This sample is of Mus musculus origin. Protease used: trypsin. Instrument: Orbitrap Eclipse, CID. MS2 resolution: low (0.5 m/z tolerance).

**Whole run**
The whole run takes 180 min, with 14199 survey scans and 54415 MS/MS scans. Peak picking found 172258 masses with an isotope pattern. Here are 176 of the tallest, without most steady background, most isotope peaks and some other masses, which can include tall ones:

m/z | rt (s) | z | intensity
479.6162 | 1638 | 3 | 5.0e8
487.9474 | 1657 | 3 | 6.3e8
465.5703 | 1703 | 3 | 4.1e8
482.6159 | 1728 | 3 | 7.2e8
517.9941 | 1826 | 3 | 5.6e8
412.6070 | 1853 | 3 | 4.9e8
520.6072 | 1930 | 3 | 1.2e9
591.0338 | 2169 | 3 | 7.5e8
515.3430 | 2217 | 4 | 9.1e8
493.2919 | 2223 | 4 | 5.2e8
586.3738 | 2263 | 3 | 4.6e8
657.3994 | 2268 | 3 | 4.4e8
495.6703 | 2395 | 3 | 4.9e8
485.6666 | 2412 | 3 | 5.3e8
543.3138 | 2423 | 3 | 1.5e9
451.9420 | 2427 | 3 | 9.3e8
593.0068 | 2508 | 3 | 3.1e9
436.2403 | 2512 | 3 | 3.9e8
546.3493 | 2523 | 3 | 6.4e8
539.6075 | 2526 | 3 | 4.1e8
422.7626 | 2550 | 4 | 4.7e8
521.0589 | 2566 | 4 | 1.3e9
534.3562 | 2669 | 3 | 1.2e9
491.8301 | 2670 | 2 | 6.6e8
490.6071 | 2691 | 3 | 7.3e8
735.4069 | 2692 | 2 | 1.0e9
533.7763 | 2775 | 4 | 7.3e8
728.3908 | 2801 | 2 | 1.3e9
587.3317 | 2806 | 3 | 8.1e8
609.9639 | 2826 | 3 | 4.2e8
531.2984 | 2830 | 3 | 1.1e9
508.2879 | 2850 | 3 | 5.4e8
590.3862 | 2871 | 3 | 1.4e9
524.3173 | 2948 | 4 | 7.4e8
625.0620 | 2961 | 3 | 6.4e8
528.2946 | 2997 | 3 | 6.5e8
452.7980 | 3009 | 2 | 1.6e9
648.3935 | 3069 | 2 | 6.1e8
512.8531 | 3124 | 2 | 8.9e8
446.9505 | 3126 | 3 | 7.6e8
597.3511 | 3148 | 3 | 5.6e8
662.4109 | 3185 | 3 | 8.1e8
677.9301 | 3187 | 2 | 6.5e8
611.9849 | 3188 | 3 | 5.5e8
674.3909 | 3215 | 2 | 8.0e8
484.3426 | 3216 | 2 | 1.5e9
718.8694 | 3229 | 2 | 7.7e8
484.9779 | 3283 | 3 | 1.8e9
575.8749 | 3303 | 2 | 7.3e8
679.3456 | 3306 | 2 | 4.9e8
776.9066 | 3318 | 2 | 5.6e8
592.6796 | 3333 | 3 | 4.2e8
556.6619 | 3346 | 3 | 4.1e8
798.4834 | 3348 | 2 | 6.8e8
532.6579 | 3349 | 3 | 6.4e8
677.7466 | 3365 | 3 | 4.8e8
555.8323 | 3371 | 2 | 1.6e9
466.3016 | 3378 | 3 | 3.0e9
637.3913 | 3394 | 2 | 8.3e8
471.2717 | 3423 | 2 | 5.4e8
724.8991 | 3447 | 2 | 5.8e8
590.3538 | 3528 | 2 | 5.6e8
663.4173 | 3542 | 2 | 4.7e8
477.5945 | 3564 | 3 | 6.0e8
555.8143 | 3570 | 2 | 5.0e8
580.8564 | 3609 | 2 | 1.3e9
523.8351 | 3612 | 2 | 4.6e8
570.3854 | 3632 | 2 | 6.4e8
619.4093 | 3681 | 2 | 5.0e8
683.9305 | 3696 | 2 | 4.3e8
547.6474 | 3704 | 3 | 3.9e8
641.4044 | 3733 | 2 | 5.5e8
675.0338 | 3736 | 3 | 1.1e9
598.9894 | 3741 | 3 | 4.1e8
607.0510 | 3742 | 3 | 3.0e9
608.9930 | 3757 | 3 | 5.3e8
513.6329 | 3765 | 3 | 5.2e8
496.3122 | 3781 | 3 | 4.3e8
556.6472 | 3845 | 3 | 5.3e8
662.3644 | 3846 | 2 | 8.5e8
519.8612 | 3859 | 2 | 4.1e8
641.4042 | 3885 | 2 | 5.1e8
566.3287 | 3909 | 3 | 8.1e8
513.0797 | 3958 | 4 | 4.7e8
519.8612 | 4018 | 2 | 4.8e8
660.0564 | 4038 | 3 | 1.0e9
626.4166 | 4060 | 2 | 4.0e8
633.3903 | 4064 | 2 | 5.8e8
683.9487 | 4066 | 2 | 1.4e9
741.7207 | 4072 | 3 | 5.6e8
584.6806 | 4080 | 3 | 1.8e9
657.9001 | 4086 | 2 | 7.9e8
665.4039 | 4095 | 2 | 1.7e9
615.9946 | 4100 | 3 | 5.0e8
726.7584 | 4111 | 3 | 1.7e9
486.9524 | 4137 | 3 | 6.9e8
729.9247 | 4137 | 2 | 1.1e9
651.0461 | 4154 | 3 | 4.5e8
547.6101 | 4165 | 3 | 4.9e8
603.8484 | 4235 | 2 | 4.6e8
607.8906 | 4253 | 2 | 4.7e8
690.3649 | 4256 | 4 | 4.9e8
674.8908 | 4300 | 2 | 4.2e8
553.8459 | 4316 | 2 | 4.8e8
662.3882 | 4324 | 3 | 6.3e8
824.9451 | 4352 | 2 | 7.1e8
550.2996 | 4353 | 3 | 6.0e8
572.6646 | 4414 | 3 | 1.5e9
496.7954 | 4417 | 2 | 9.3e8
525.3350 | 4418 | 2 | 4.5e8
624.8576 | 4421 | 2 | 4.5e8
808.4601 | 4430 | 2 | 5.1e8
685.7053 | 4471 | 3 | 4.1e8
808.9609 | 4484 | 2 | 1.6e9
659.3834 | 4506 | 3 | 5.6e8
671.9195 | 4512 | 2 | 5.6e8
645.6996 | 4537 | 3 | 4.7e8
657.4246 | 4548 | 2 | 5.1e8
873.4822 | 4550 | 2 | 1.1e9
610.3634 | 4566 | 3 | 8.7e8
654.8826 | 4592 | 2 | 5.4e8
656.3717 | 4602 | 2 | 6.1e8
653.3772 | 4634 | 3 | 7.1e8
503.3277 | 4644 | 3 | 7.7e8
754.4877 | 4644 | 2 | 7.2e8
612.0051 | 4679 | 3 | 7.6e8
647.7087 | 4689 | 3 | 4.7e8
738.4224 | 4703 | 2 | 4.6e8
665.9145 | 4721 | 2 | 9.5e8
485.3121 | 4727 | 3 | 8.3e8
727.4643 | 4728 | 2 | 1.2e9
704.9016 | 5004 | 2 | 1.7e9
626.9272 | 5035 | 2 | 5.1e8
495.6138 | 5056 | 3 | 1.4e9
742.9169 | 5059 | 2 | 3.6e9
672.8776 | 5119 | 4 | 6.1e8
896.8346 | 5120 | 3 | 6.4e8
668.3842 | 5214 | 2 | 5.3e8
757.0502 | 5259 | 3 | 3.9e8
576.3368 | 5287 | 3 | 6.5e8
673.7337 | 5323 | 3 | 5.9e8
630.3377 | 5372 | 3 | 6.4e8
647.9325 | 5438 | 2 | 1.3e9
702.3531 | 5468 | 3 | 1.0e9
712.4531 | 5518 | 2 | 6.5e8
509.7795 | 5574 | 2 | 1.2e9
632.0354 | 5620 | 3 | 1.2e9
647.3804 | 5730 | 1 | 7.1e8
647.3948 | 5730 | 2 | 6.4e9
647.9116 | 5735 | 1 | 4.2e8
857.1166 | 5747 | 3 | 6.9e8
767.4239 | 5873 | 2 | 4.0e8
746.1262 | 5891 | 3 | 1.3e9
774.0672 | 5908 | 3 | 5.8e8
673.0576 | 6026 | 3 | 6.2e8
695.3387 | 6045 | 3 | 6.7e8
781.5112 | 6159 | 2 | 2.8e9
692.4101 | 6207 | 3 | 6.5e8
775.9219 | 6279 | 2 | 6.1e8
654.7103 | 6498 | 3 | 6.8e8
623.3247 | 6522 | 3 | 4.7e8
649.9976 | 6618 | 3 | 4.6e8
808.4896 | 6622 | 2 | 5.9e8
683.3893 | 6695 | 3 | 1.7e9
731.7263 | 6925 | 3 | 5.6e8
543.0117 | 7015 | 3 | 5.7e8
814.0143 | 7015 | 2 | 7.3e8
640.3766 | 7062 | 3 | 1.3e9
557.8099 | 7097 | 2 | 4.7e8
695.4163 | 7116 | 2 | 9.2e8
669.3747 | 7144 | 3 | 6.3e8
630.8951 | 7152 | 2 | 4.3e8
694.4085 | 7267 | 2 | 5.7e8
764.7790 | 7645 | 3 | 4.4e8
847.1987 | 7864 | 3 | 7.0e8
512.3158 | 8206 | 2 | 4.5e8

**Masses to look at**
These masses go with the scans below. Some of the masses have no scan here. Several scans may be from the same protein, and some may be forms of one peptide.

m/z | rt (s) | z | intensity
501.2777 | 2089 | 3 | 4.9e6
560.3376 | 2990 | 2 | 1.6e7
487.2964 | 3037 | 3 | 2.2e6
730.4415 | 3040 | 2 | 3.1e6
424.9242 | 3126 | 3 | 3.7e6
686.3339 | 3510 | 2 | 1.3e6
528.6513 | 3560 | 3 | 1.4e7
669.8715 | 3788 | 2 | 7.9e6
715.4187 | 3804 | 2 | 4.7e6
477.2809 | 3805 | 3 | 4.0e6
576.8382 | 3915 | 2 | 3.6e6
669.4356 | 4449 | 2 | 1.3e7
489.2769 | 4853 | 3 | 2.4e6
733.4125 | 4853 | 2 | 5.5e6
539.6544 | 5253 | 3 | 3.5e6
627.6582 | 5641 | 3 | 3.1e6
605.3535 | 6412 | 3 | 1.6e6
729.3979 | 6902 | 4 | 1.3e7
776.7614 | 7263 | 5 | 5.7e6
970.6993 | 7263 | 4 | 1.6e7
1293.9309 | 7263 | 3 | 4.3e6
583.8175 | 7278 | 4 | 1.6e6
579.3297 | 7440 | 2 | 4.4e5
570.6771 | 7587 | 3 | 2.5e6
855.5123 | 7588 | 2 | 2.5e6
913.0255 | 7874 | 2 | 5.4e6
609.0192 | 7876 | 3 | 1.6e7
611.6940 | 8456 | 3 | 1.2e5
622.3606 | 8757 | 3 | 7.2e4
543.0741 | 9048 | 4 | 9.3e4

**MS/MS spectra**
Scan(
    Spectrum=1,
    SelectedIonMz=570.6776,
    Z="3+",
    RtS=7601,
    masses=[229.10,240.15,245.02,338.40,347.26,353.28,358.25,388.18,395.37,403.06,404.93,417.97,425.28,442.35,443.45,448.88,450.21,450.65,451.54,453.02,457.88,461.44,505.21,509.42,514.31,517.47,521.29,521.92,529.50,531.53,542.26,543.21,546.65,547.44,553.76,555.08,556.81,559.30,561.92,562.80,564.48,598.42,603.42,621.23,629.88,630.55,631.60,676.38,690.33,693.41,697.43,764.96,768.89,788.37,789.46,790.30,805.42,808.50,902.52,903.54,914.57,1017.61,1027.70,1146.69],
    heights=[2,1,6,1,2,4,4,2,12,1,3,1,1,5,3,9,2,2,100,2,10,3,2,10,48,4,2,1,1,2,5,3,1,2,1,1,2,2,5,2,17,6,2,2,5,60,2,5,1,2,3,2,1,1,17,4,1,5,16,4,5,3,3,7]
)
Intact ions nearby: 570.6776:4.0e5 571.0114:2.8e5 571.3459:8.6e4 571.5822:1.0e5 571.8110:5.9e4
Peak assignments: b4²⁺ 395.37 | y4²⁺ 404.93 | y1 or b5²⁺ 451.54 | y5²⁺ 461.44 | b6²⁺ 509.42 | y2 564.48 | b8²⁺ 630.55 | b3 676.38 | y3 693.41 | b4 789.46 | b4 M+1 790.30 | y4 808.50 | b5 902.52 | b6 1017.61 | b7 1146.69
Best hit: [TMTpro]-IEEIIDELK[TMTpro]
Posterior probability: 99%
Alternative assignments: none
From: NADH dehydrogenase [ubiquinone] flavoprotein 2, mitochondrial (Ndufv2, Q9D6J6)

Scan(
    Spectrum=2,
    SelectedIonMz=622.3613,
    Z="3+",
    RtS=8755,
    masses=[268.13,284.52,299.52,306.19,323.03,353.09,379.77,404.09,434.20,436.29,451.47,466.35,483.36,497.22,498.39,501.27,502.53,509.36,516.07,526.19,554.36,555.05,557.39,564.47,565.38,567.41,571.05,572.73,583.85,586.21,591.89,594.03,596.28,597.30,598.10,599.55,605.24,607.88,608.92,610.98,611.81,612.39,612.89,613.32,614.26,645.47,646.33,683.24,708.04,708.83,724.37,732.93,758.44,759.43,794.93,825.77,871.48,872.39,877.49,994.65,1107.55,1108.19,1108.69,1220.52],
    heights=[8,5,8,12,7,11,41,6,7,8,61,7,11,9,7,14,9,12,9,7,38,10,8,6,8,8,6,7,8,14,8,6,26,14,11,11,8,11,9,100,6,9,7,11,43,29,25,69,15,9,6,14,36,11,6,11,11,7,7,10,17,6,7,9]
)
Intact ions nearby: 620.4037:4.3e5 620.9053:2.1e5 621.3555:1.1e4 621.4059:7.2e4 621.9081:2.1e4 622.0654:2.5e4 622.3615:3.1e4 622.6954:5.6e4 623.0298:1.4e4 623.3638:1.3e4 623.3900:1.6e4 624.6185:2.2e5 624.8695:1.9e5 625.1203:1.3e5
Peak assignments: y2²⁺ 306.19 | y3²⁺ 379.77 | y1-NH3 434.20 | y4²⁺ 436.29 | y1 451.47 | b5-H2O 483.36 | b5 501.27 | b11²⁺ 554.36 | b6-H2O 596.28 | b6-H2O M+1 597.30 | b6 614.26 | y9²⁺ 683.24 | b13²⁺ 708.04 | y10²⁺ 732.93 | y3 758.44 | y3 M+1 759.43 | y11²⁺ 825.77 | y4 871.48 | y4 M+1 872.39 | b10 994.65 | b11 1107.55
Best hit: SAGWVIPIGLLFC[Carbamidomethyl]K[TMTpro]
Posterior probability: 99%
Alternative assignments: none
From: Serotransferrin (Tf, Q921I1)

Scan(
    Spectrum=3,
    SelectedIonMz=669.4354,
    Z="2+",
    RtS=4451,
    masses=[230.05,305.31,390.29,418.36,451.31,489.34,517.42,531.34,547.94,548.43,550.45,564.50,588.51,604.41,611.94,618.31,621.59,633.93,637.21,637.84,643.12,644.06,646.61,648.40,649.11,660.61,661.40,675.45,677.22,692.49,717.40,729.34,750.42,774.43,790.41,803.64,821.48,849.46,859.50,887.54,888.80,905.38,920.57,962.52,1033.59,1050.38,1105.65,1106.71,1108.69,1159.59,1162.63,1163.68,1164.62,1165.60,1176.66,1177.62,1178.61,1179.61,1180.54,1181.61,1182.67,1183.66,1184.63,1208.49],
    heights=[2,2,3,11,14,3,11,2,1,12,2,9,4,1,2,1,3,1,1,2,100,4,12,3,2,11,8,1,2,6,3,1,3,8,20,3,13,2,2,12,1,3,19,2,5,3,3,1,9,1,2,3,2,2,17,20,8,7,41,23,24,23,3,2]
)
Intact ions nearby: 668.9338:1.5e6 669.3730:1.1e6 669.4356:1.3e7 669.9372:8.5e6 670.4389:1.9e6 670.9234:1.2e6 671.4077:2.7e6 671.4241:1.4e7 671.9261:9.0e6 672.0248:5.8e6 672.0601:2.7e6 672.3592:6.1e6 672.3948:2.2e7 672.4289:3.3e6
Peak assignments: y1 451.31 | b2 489.34 | y2 564.50 | b3 588.51 | y3 621.59 | prec-H2O²⁺ 660.61 | b4 717.40 | y4 750.42 | b5 774.43 | y5 849.46 | b6 887.54 | y6 962.52
Best hit: [TMTpro]-ALVEGIK[TMTpro]
Posterior probability: 60%
Alternative assignments: [TMTpro]-LADLLGK[TMTpro], 15%; [TMTpro]-LEGLGIK[TMTpro], 5%; something unlisted, 20%
From: CAP-Gly domain-containing linker protein 2 (Clip2, Q9Z0H8), if the peptide is right

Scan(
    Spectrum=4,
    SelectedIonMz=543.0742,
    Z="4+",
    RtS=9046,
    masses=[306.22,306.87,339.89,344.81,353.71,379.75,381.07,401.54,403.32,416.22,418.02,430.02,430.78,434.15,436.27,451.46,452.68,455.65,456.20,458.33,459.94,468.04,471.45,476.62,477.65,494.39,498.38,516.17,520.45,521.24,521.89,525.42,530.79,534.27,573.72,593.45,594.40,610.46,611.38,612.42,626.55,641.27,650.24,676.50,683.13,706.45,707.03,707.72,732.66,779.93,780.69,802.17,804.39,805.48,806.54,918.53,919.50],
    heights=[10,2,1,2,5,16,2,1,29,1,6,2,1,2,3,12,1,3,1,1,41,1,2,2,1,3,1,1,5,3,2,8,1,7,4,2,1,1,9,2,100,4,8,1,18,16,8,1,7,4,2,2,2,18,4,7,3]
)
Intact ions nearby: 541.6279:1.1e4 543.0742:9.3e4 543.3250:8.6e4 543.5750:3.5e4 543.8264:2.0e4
Compared with scan 2, this peptide measures about 304.21 Da heavier. Shared peaks include that scan's y1, y2²⁺, y3²⁺, y4²⁺, y9²⁺ and y10²⁺. Moved by the same mass: that scan's b5 to 805.48, b6 to 918.53.
Peak assignments: y2²⁺ 306.22 | y3²⁺ 379.75 | b5²⁺ 403.32 | y4²⁺ 436.27 | y1 451.46 | b6²⁺ 459.94 | b3 520.45 | y2 611.38 | y2 M+1 612.42 | y8²⁺ 626.55 | b10²⁺ 650.24 | y9²⁺ 683.13 | b4 706.45 | y10²⁺ 732.66 | b12²⁺ 779.93 | b5 805.48 | b5 M+1 806.54 | b6 918.53 | b6 M+1 919.50
Best hit: [TMTpro]-SAGWVIPIGLLFC[Carbamidomethyl]K[TMTpro]
Posterior probability: 99%
Alternative assignments: none
From: Serotransferrin (Tf, Q921I1)

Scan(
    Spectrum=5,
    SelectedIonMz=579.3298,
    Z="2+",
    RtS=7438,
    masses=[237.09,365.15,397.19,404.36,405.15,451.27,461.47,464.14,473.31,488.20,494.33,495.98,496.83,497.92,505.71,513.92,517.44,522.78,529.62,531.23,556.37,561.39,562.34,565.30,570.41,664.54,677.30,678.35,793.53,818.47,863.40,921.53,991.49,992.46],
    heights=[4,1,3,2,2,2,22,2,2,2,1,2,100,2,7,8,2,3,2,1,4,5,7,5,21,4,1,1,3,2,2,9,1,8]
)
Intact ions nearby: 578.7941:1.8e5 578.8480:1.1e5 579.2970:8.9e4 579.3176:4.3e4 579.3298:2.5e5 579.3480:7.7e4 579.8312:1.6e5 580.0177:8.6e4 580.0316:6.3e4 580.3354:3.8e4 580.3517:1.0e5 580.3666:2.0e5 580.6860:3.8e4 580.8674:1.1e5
Peak assignments: y2 237.09 | b1 404.36 | b2 517.44 | prec-H2O²⁺ 570.41 | b3 664.54 | b4 793.53 | b5 921.53
Best hit: [TMTpro]-VLFEQAF
Posterior probability: 99%
Alternative assignments: none
From: REST corepressor 1 (Rcor1, Q8CFE3) (or a close relative)

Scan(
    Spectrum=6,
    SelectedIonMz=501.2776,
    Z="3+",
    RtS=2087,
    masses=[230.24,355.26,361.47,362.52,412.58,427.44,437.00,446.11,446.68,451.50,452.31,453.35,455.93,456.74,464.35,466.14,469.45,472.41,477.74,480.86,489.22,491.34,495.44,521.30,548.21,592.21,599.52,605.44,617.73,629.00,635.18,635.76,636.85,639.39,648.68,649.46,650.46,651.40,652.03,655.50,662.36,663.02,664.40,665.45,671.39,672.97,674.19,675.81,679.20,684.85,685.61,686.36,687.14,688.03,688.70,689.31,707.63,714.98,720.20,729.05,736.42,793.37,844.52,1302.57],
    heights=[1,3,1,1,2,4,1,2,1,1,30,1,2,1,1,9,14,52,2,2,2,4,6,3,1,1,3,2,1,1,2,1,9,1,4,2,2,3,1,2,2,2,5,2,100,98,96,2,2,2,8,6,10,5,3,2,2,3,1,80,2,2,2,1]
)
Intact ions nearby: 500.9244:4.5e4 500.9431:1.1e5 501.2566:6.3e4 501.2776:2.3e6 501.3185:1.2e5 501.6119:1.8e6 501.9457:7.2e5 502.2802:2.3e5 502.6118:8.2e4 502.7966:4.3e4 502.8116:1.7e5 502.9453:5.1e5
Peak assignments: none made
Best hit: not identified

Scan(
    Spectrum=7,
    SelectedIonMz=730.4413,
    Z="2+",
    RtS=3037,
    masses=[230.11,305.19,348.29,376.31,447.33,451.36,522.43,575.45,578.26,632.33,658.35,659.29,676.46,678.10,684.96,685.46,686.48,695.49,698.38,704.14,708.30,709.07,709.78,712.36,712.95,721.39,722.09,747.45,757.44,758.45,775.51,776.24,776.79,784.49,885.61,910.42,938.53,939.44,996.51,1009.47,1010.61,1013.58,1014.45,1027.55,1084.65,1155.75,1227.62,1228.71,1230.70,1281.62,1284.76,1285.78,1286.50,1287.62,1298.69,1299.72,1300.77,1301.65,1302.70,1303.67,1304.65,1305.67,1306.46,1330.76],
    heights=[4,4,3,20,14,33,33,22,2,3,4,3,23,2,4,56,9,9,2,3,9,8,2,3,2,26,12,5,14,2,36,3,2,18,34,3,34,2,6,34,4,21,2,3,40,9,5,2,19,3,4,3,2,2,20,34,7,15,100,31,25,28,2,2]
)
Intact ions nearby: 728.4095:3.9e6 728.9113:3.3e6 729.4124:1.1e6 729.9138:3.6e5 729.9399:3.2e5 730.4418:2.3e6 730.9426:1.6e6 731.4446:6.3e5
Peak assignments: a1 348.29 | b1 376.31 | b2 447.33 | y1 451.36 | y2 522.43 | b3 575.45 | b4-H2O 658.35 | b4 676.46 | y3 685.46 | y3 M+1 686.48 | prec-H2O²⁺ 721.39 | a5 747.45 | b5-H2O 757.44 | b5 775.51 | y4 784.49 | y5 885.61 | b6 938.53 | b6 M+1 939.44 | y6-NH3 996.51 | b7 1009.47 | b7 M+1 1010.61 | y6 1013.58 | y6 M+1 1014.45 | y7 1084.65
Best hit: [TMTpro]-AAQTVYAK[TMTpro]
Posterior probability: 99%
Alternative assignments: none
From: Tubby-related protein 1 (Tulp1, Q9Z273)

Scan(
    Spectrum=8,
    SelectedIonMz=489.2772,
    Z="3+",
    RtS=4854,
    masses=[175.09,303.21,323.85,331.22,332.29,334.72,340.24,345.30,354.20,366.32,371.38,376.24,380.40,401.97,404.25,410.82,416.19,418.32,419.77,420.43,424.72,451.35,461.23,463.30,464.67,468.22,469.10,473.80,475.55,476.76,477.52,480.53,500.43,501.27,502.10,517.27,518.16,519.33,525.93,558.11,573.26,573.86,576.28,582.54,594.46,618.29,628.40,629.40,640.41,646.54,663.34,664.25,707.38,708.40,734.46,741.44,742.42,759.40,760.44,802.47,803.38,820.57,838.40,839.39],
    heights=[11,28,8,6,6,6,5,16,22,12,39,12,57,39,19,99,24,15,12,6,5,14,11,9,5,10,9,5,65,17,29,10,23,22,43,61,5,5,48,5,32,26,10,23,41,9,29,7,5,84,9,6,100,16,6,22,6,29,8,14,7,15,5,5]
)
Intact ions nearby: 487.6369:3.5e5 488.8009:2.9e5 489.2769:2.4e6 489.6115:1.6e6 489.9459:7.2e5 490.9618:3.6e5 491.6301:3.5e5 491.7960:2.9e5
Peak assignments: y1 175.09 | y2 303.21 | y5²⁺ 323.85 | y6²⁺ 380.40 | b5-H2O²⁺ 401.97 | b5²⁺ 410.82 | y3 416.19 | b6²⁺ 475.55 | y8²⁺ 480.53 | y4 517.27 | y4 M+1 518.16 | b7²⁺ 525.93 | b8-H2O²⁺ 573.26 | b3-H2O 576.28 | b8²⁺ 582.54 | b9²⁺ 646.54 | b4 707.38 | b4 M+1 708.40 | y6-H2O 741.44 | y6 759.40 | y6 M+1 760.44 | b5-H2O 802.47 | b5-H2O M+1 803.38 | b5 820.57
Best hit: [TMTpro]-SDSILETLQR
Posterior probability: 99%
Alternative assignments: none
From: NADH dehydrogenase [ubiquinone] flavoprotein 2, mitochondrial (Ndufv2, Q9D6J6)

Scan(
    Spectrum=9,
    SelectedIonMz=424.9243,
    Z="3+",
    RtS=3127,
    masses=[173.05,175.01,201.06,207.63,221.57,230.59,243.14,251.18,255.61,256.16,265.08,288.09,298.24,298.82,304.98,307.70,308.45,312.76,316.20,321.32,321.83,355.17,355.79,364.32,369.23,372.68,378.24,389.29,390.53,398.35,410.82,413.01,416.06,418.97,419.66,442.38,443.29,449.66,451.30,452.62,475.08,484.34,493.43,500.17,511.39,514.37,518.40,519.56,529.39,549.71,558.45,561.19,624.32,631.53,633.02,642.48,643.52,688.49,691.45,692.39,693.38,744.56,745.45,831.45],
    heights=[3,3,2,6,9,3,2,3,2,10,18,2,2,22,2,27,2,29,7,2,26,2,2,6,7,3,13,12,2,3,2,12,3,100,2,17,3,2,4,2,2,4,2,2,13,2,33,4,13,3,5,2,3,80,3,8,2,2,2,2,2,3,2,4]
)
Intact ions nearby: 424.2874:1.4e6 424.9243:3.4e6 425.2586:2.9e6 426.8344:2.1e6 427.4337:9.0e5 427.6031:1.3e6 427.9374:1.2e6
Peak assignments: b1²⁺ 221.57 | y5²⁺ 316.20 | b3²⁺ 321.83 | b4²⁺ 378.24 | y3 389.29 | prec-H2O³⁺ 418.97 | b1 442.38 | b1 M+1 443.29 | b2-H2O 511.39 | y4 518.40 | y4 M+1 519.56 | b2 529.39 | y5 631.53 | b3 642.48 | b3 M+1 643.52 | y6 744.56
Best hit: [TMTpro]-HSIIETLR
Posterior probability: 99%
Alternative assignments: none
From: Heat shock protein HSP 90-alpha (Hsp90aa1, P07901)

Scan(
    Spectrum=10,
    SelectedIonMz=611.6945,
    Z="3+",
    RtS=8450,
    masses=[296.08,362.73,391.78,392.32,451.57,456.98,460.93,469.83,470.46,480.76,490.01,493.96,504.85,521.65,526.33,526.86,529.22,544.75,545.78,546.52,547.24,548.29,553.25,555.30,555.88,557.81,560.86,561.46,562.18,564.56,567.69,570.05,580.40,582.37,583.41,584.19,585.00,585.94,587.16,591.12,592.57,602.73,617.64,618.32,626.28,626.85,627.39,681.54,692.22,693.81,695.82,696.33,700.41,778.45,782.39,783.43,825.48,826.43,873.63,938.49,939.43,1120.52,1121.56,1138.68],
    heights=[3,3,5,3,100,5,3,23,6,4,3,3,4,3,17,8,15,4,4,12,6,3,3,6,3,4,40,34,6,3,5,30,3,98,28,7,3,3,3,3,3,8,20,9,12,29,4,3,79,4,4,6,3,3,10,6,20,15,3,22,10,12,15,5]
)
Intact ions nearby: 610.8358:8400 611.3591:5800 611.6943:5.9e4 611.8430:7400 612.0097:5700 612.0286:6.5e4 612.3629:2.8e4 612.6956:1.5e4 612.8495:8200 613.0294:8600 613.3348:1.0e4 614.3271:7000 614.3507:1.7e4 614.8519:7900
Peak assignments: y4²⁺ 391.78 | y1 451.57 | b5²⁺ 469.83 | y6²⁺ 504.85 | b6²⁺ 526.33 | b7²⁺ 570.05 | y2 582.37 | y2 M+1 583.41 | b8²⁺ 626.28 | b9²⁺ 692.22 | b3 696.33 | y4 782.39 | y4 M+1 783.43 | b4 825.48 | b5 938.49 | b5 M+1 939.43 | b7 1138.68
Best hit: [TMTpro]-LYDEIISLMK[TMTpro]
Posterior probability: 99%
Alternative assignments: none
From: Lysosomal acid lipase/cholesteryl ester hydrolase (Lipa, Q9Z0M5)

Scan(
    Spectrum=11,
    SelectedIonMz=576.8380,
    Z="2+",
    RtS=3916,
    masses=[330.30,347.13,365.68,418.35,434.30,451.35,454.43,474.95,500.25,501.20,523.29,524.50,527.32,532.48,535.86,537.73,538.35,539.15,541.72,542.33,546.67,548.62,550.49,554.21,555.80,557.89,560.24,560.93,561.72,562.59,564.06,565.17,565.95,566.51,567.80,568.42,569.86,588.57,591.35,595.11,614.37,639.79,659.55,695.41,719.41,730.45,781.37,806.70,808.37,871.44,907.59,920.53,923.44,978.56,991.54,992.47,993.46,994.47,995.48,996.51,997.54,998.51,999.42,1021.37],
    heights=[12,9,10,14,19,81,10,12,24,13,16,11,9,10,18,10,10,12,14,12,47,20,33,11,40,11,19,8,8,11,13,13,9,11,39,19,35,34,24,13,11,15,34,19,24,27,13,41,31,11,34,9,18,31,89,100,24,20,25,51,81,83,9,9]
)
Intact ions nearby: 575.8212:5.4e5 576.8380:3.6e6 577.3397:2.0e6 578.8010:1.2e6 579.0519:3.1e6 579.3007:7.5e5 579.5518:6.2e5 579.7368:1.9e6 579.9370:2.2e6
Peak assignments: b1 434.30 | prec-H2O²⁺ 567.80 | b3 695.41 | y6 719.41 | b4 808.37 | b5 907.59 | b6 978.56
Best hit: [TMTpro]-ENFLVAR
Posterior probability: 90%
Alternative assignments: none
From: Tubby-related protein 1 (Tulp1, Q9Z273)

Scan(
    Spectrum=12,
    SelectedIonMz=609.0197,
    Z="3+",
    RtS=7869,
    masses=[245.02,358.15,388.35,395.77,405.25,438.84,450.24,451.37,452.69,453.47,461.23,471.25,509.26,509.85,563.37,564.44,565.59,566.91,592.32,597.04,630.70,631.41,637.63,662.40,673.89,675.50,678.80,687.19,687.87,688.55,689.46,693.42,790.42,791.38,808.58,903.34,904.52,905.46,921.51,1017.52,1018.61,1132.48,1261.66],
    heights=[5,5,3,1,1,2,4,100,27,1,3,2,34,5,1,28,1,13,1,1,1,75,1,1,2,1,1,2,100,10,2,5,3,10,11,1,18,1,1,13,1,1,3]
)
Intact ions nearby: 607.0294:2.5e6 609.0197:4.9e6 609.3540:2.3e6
Against scan 1, this peptide measures about 115.03 Da heavier. Shared peaks include scan 1's y2, y3, y4 and y5²⁺. Shifted by that mass, divided by the ion's charge: scan 1's b3 to 791.38 (b4 here), b4 to 904.52 (b5 here), b5 to 1017.52 (b6 here), b6²⁺ to 566.91 (b7²⁺ here), b7 to 1261.66 (b8 here).
Peak assignments: y1 451.37 | y5²⁺ 461.23 | b6²⁺ 509.26 | y2 564.44 | y2 M+1 565.59 | b7²⁺ 566.91 | b8²⁺ 631.41 | b3 662.40 | b9²⁺ 687.87 | y3 693.42 | y4-H2O 790.42 | b4 791.38 | y4 808.58 | b5 904.52 | b5 M+1 905.46 | b6 1017.52 | b6 M+1 1018.61 | b8 1261.66
Best hit: [TMTpro]-DIEEIIDELK[TMTpro]
Posterior probability: 99%
Alternative assignments: none
From: NADH dehydrogenase [ubiquinone] flavoprotein 2, mitochondrial (Ndufv2, Q9D6J6)

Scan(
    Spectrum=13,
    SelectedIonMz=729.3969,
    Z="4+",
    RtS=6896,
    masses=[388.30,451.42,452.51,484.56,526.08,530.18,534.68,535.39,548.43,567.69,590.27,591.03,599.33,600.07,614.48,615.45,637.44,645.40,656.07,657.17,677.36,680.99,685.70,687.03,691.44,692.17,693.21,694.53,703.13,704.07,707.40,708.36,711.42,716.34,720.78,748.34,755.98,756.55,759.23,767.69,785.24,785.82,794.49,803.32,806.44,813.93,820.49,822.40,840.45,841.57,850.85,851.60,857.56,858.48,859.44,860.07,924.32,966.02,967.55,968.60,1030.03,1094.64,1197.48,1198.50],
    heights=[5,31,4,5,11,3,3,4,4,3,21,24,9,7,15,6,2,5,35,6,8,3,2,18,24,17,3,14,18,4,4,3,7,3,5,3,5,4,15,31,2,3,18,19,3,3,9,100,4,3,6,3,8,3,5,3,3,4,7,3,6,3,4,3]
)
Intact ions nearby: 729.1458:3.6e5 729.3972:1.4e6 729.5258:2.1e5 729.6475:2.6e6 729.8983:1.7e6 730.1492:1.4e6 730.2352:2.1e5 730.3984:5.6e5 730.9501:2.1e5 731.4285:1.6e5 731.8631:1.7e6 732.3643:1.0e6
Peak assignments: y1 451.42 | y1 M+1 452.51 | y2 614.48 | y2 M+1 615.45 | b8²⁺ 656.07 | b9²⁺ 691.44 | y6²⁺ 703.13 | b3 707.40 | b10²⁺ 755.98 | y7²⁺ 767.69 | y8²⁺ 803.32 | b4 820.49 | y4 857.56 | y4 M+1 858.48 | b5 967.55 | b5 M+1 968.60
Best hit: [TMTpro]-C[Carbamidomethyl]LELFTELAEDK[TMTpro]ENYK[TMTpro]
Posterior probability: 99%
Alternative assignments: none
From: Heat shock protein HSP 90-alpha (Hsp90aa1, P07901)

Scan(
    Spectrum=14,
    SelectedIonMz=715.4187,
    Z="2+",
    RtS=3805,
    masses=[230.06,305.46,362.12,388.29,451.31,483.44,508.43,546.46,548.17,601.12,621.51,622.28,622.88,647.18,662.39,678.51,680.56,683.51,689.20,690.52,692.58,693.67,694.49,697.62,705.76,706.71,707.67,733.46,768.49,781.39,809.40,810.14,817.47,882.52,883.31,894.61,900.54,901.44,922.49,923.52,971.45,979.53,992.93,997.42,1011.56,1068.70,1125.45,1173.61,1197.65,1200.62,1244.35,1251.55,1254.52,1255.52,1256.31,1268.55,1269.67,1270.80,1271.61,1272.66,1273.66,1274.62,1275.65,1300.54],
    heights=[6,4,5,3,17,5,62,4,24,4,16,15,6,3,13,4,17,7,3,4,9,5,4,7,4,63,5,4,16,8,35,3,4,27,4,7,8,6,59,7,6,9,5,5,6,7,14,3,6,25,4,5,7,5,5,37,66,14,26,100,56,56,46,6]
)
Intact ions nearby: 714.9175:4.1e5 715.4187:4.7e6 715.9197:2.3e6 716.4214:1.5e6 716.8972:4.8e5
Peak assignments: b1 362.12 | y1 451.31 | y2 508.43 | b3 548.17 | y3 621.51 | b4 662.39 | prec-H2O²⁺ 706.71 | y4 768.49 | a5 781.39 | b5 809.40 | y5 882.52 | b6 922.49 | b6 M+1 923.52 | b7 979.53 | y6 1011.56 | y7 1068.70
Best hit: [TMTpro]-GGENFIGK[TMTpro]
Posterior probability: 99%
Alternative assignments: none
From: Tubby-related protein 1 (Tulp1, Q9Z273)

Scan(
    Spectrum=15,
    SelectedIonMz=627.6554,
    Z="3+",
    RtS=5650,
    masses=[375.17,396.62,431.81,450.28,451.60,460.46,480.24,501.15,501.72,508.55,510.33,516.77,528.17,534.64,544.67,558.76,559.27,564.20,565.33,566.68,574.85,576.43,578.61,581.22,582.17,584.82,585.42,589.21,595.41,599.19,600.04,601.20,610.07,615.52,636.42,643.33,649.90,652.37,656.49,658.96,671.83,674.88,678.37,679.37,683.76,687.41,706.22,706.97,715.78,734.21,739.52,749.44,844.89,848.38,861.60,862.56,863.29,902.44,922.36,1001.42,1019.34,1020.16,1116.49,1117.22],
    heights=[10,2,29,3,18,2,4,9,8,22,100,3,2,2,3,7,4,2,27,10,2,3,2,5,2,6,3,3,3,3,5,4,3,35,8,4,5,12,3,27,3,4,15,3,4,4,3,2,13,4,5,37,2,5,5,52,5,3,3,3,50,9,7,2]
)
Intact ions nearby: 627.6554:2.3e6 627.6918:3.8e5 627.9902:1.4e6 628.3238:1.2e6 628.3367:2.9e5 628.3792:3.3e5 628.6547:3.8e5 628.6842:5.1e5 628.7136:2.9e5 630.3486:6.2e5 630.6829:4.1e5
Peak assignments: b4²⁺ 375.17 | b5²⁺ 431.81 | y9-H2O²⁺ 501.15 | y9²⁺ 510.33 | b8-H2O²⁺ 565.33 | y10²⁺ 566.68 | b3 636.42 | y6 734.21 | b4 749.44 | b5 862.56 | y8 922.36 | y9 1019.34 | y9 M+1 1020.16
Best hit: [TMTpro]-MTVIIPGMNSDNER
Posterior probability: 90%
Alternative assignments: none
From: Tubby-related protein 1 (Tulp1, Q9Z273)

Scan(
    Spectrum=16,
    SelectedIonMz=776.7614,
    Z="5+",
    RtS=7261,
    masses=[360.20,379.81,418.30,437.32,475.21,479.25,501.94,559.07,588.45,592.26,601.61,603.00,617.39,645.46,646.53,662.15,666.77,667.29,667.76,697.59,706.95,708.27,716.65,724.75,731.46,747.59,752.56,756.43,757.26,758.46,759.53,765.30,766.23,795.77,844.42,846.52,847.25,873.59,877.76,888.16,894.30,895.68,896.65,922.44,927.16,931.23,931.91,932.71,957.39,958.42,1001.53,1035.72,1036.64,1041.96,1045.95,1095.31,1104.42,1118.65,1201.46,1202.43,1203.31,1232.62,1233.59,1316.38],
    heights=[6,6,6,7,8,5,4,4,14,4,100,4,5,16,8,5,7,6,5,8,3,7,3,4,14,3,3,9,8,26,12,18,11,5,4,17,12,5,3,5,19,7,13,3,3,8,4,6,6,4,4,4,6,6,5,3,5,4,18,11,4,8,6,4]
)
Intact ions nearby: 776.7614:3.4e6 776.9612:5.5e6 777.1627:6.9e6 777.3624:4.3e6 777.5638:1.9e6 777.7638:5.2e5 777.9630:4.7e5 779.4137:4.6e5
Peak assignments: b1 418.30 | b3 588.45 | y11²⁺ 601.61 | b4 645.46 | b4 M+1 646.53 | y12²⁺ 666.77 | y6 708.27 | y13²⁺ 731.46 | b5 758.46 | b5 M+1 759.53 | y7 765.30 | y7 M+1 766.23 | y14²⁺ 795.77 | y15²⁺ 846.52 | b6 873.59 | y8 894.30 | y10 1104.42 | y21²⁺ 1118.65 | y11 1201.46 | y11 M+1 1202.43 | b9 1232.62 | b9 M+1 1233.59
Best hit: [TMTpro]-LGLGIDEDDPTVDDTSAAVTEEMPPLEGDDDTSR
Posterior probability: 99%
Alternative assignments: none
From: Heat shock protein HSP 90-alpha (Hsp90aa1, P07901)

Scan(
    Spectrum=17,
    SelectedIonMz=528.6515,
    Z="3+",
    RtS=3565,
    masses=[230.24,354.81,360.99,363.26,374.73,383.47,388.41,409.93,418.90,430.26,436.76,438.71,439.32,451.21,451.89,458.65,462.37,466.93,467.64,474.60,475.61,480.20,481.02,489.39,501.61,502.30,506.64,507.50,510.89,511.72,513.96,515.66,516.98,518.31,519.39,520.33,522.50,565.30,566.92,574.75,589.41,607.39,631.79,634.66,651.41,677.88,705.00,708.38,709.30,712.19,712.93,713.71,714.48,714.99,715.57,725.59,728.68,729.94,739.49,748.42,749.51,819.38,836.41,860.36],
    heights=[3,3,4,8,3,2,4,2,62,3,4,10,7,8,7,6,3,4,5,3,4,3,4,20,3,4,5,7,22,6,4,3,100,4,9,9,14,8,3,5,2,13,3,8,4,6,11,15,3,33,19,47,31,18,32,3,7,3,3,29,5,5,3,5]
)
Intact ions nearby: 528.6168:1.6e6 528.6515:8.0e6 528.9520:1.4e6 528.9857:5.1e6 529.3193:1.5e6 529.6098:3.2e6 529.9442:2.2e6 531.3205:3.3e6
Peak assignments: y4²⁺ 374.73 | b4²⁺ 418.90 | y1 451.21 | y2 522.50 | b2 565.30 | y3 651.41 | y4 748.42 | y4 M+1 749.51 | b4 836.41
Best hit: [TMTpro]-FLRDPEAK[TMTpro]
Posterior probability: 99%
Alternative assignments: none
From: Tubby-related protein 1 (Tulp1, Q9Z273)

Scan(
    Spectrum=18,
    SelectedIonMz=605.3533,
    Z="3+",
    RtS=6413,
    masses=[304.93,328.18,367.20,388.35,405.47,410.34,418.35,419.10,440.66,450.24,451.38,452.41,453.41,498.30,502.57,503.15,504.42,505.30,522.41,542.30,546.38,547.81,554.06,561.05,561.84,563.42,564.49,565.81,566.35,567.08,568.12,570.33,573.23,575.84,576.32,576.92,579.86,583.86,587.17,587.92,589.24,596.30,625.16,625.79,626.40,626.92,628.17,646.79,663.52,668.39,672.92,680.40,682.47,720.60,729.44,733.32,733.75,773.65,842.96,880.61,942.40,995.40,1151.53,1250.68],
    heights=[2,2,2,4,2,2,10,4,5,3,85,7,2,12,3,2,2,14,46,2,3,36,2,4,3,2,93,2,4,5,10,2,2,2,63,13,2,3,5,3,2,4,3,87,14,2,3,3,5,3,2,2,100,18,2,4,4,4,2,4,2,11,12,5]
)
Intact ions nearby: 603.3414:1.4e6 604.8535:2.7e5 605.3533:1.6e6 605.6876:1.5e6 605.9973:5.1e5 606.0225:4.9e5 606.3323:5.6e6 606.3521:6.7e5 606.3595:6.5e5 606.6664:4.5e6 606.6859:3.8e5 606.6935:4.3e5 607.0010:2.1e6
Peak assignments: y5²⁺ 410.34 | y1 451.38 | y1 M+1 452.41 | b5²⁺ 498.30 | b6²⁺ 547.81 | y2 564.49 | b7²⁺ 576.32 | b8²⁺ 625.79 | y3 663.52 | b9²⁺ 682.47 | y4 720.60 | b3 733.32 | b4 880.61 | b5 995.40 | b7 1151.53 | b8 1250.68
Best hit: [TMTpro]-NQWFDVGVIK[TMTpro]
Posterior probability: 99%
Alternative assignments: none
From: Host cell factor 1 (Hcfc1, Q61191)

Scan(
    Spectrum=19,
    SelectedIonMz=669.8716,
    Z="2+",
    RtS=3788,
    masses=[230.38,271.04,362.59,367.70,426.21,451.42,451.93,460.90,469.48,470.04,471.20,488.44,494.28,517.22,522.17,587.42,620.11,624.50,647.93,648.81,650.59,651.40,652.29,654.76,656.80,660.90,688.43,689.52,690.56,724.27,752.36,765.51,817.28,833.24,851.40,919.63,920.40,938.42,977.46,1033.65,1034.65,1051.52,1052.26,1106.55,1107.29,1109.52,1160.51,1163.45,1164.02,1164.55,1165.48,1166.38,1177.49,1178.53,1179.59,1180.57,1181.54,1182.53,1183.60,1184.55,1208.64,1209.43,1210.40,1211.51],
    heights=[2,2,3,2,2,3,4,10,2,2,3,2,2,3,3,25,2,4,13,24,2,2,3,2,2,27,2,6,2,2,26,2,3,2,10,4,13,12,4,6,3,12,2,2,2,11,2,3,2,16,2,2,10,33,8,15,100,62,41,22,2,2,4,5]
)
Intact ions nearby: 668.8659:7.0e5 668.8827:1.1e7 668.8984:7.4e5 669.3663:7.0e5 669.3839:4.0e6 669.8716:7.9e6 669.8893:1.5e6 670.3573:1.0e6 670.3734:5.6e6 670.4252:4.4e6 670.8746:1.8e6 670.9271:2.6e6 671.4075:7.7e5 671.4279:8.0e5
Peak assignments: y4-NH3 471.20 | a2 494.28 | b2 522.17 | y5 587.42 | prec-H2O²⁺ 660.90 | b4 752.36 | b5 851.40 | b6-H2O 920.40 | b6 938.42 | y8 977.46 | b7-H2O 1033.65 | b7-H2O M+1 1034.65 | b7 1051.52 | b8 1164.55 | b8 M+1 1165.48
Best hit: [TMTpro]-GC[Carbamidomethyl]TEVSLLR
Posterior probability: 98%
Alternative assignments: none
From: Heterogeneous nuclear ribonucleoprotein U-like protein 2 (Hnrnpul2, Q00PI9)

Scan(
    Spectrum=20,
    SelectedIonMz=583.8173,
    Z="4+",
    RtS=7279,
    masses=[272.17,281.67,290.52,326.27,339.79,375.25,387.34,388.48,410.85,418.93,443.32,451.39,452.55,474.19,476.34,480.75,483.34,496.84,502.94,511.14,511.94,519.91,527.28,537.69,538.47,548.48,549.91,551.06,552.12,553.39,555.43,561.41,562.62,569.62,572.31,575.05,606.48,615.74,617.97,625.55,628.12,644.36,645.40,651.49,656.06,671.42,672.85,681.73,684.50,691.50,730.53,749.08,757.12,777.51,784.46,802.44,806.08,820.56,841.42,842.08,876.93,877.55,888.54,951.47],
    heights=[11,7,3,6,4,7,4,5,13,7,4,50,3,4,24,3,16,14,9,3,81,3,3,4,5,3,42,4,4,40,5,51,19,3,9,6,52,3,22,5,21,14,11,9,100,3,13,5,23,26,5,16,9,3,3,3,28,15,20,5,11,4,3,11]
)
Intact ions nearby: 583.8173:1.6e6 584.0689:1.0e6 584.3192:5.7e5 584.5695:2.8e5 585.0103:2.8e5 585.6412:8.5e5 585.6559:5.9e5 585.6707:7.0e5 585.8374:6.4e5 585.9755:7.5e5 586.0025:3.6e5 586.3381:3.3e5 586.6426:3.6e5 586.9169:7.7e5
Peak assignments: y1 451.39 | y1 M+1 452.55 | y7²⁺ 483.34 | y8-H2O²⁺ 502.94 | y8²⁺ 511.94 | b7²⁺ 549.91 | a2 553.39 | y9²⁺ 561.41 | b8²⁺ 606.48 | y10²⁺ 617.97 | y3 651.49 | b9²⁺ 656.06 | b10²⁺ 684.50 | y11²⁺ 691.50 | b11²⁺ 749.08 | y12²⁺ 757.12 | b12²⁺ 777.51 | b13²⁺ 806.08 | b5 820.56 | b14²⁺ 841.42 | b15²⁺ or y15²⁺ 876.93 | b6 951.47
Best hit: [TMTpro]-EFPAAMFLVGEGGAAEK[TMTpro]
Posterior probability: 99%
Alternative assignments: none
From: Tubby-related protein 1 (Tulp1, Q9Z273)

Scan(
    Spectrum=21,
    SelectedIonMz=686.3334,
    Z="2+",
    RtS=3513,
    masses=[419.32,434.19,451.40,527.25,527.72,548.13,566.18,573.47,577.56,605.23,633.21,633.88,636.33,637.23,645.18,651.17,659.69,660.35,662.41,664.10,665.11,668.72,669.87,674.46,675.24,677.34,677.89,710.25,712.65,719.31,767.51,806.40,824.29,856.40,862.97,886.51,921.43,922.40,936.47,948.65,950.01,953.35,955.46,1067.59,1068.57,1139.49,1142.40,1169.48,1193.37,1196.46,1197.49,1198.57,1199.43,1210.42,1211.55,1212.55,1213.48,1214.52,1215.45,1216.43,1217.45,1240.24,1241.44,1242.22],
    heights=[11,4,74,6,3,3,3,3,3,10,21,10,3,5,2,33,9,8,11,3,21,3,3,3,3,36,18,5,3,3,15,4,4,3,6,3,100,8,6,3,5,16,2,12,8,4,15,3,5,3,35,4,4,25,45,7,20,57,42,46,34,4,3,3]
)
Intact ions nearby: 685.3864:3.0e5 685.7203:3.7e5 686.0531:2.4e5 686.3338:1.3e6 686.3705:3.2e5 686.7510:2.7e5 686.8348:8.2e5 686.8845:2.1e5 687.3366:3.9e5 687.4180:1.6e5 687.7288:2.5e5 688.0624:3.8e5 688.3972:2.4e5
Peak assignments: b1 419.32 | y3-NH3 434.19 | y3 451.40 | y4 566.18 | b2 605.23 | y5-NH3 636.33 | b3 662.41 | prec-H2O²⁺ 677.34 | y6 710.25 | b4 719.31 | y7 767.51 | b5 806.40 | b6 921.43 | b6 M+1 922.40 | y8-NH3 936.47 | y8 953.35 | b8 1197.49 | b8 M+1 1198.57
Best hit: [TMTpro]-NWGGSDFER
Posterior probability: 99%
Alternative assignments: none
From: Coiled-coil domain-containing protein 9 (Ccdc9, Q8VC31)

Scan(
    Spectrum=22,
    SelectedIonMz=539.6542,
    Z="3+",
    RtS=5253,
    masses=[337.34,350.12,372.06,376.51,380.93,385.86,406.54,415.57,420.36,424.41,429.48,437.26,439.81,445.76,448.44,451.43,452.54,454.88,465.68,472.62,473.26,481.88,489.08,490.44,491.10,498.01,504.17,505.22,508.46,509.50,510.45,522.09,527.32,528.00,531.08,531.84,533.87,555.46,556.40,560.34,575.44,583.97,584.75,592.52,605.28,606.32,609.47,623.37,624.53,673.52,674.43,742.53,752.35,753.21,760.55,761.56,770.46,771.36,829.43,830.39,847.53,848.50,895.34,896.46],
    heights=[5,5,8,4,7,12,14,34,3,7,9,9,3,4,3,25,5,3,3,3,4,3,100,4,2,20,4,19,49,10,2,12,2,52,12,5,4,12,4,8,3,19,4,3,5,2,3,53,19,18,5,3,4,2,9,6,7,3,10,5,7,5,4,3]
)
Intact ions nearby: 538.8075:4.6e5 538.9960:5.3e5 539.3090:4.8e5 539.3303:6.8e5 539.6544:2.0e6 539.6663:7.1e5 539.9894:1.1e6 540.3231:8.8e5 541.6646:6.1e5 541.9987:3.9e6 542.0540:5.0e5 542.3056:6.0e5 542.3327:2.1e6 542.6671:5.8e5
Peak assignments: y4²⁺ 385.86 | b6-H2O²⁺ 415.57 | y5²⁺ 429.48 | y1 451.43 | y1 M+1 452.54 | b7-H2O²⁺ 489.08 | b7²⁺ 498.01 | y2 508.46 | y2 M+1 509.50 | b8²⁺ 555.46 | b3 560.34 | b9²⁺ 583.97 | y3 623.37 | y3 M+1 624.53 | b4 673.52 | b4 M+1 674.43 | b5 760.55 | b5 M+1 761.56 | y4 770.46 | y4 M+1 771.36 | b6 847.53 | b6 M+1 848.50
Best hit: [TMTpro]-AIALSSFDGK[TMTpro]
Posterior probability: 99%
Alternative assignments: none
From: Tubby-related protein 1 (Tulp1, Q9Z273)

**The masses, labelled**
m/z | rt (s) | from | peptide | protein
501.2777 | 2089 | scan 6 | not assigned | -
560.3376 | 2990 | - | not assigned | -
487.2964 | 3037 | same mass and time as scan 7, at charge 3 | [TMTpro]-AAQTVYAK[TMTpro] | Tulp1
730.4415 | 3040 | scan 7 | [TMTpro]-AAQTVYAK[TMTpro] | Tulp1
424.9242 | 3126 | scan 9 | [TMTpro]-HSIIETLR | Hsp90aa1
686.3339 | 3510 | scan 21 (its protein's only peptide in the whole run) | [TMTpro]-NWGGSDFER | Ccdc9 (rests on one peptide)
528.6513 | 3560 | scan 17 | [TMTpro]-FLRDPEAK[TMTpro] | Tulp1
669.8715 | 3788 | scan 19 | [TMTpro]-GC[Carbamidomethyl]TEVSLLR | Hnrnpul2
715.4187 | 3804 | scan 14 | [TMTpro]-GGENFIGK[TMTpro] | Tulp1
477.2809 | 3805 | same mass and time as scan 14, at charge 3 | [TMTpro]-GGENFIGK[TMTpro] | Tulp1
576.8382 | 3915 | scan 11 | [TMTpro]-ENFLVAR | Tulp1
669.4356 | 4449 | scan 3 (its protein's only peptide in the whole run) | [TMTpro]-ALVEGIK[TMTpro] (uncertain) | Clip2, if the peptide is right (rests on one peptide)
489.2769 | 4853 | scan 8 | [TMTpro]-SDSILETLQR | Ndufv2
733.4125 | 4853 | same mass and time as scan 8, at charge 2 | [TMTpro]-SDSILETLQR | Ndufv2
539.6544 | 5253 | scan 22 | [TMTpro]-AIALSSFDGK[TMTpro] | Tulp1
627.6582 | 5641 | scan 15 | [TMTpro]-MTVIIPGMNSDNER | Tulp1
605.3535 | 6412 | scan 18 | [TMTpro]-NQWFDVGVIK[TMTpro] | Hcfc1
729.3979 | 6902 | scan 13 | [TMTpro]-C[Carbamidomethyl]LELFTELAEDK[TMTpro]ENYK[TMTpro] | Hsp90aa1
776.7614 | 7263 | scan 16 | [TMTpro]-LGLGIDEDDPTVDDTSAAVTEEMPPLEGDDDTSR | Hsp90aa1
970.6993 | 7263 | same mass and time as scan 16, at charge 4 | [TMTpro]-LGLGIDEDDPTVDDTSAAVTEEMPPLEGDDDTSR | Hsp90aa1
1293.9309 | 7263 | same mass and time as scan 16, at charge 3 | [TMTpro]-LGLGIDEDDPTVDDTSAAVTEEMPPLEGDDDTSR | Hsp90aa1
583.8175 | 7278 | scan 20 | [TMTpro]-EFPAAMFLVGEGGAAEK[TMTpro] | Tulp1
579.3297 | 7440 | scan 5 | [TMTpro]-VLFEQAF | Rcor1 (or a close relative)
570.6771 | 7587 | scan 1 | [TMTpro]-IEEIIDELK[TMTpro] | Ndufv2
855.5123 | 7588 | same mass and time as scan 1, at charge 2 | [TMTpro]-IEEIIDELK[TMTpro] | Ndufv2
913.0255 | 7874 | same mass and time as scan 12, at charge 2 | [TMTpro]-DIEEIIDELK[TMTpro] | Ndufv2
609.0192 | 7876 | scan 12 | [TMTpro]-DIEEIIDELK[TMTpro] | Ndufv2
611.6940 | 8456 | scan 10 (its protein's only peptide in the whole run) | [TMTpro]-LYDEIISLMK[TMTpro] | Lipa (rests on one peptide)
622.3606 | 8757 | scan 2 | SAGWVIPIGLLFC[Carbamidomethyl]K[TMTpro] | Tf
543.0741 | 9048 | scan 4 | [TMTpro]-SAGWVIPIGLLFC[Carbamidomethyl]K[TMTpro] | Tf

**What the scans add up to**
- Scans 1, 8 and 12: 3 peptides of NADH dehydrogenase [ubiquinone] flavoprotein 2, mitochondrial (Ndufv2, Q9D6J6). These scans cover residues 144-153 and 199-208 of its 248 residues.
- Scans 7, 11, 14, 15, 17, 20 and 22: 7 peptides of Tubby-related protein 1 (Tulp1, Q9Z273). These scans cover residues 78-93, 99-105, 213-229, 363-370, 422-435 and 530-539 of its 543 residues.
- Scans 9, 13 and 16: 3 peptides of Heat shock protein HSP 90-alpha (Hsp90aa1, P07901). These scans cover residues 421-436, 641-648 and 695-728 of its 733 residues.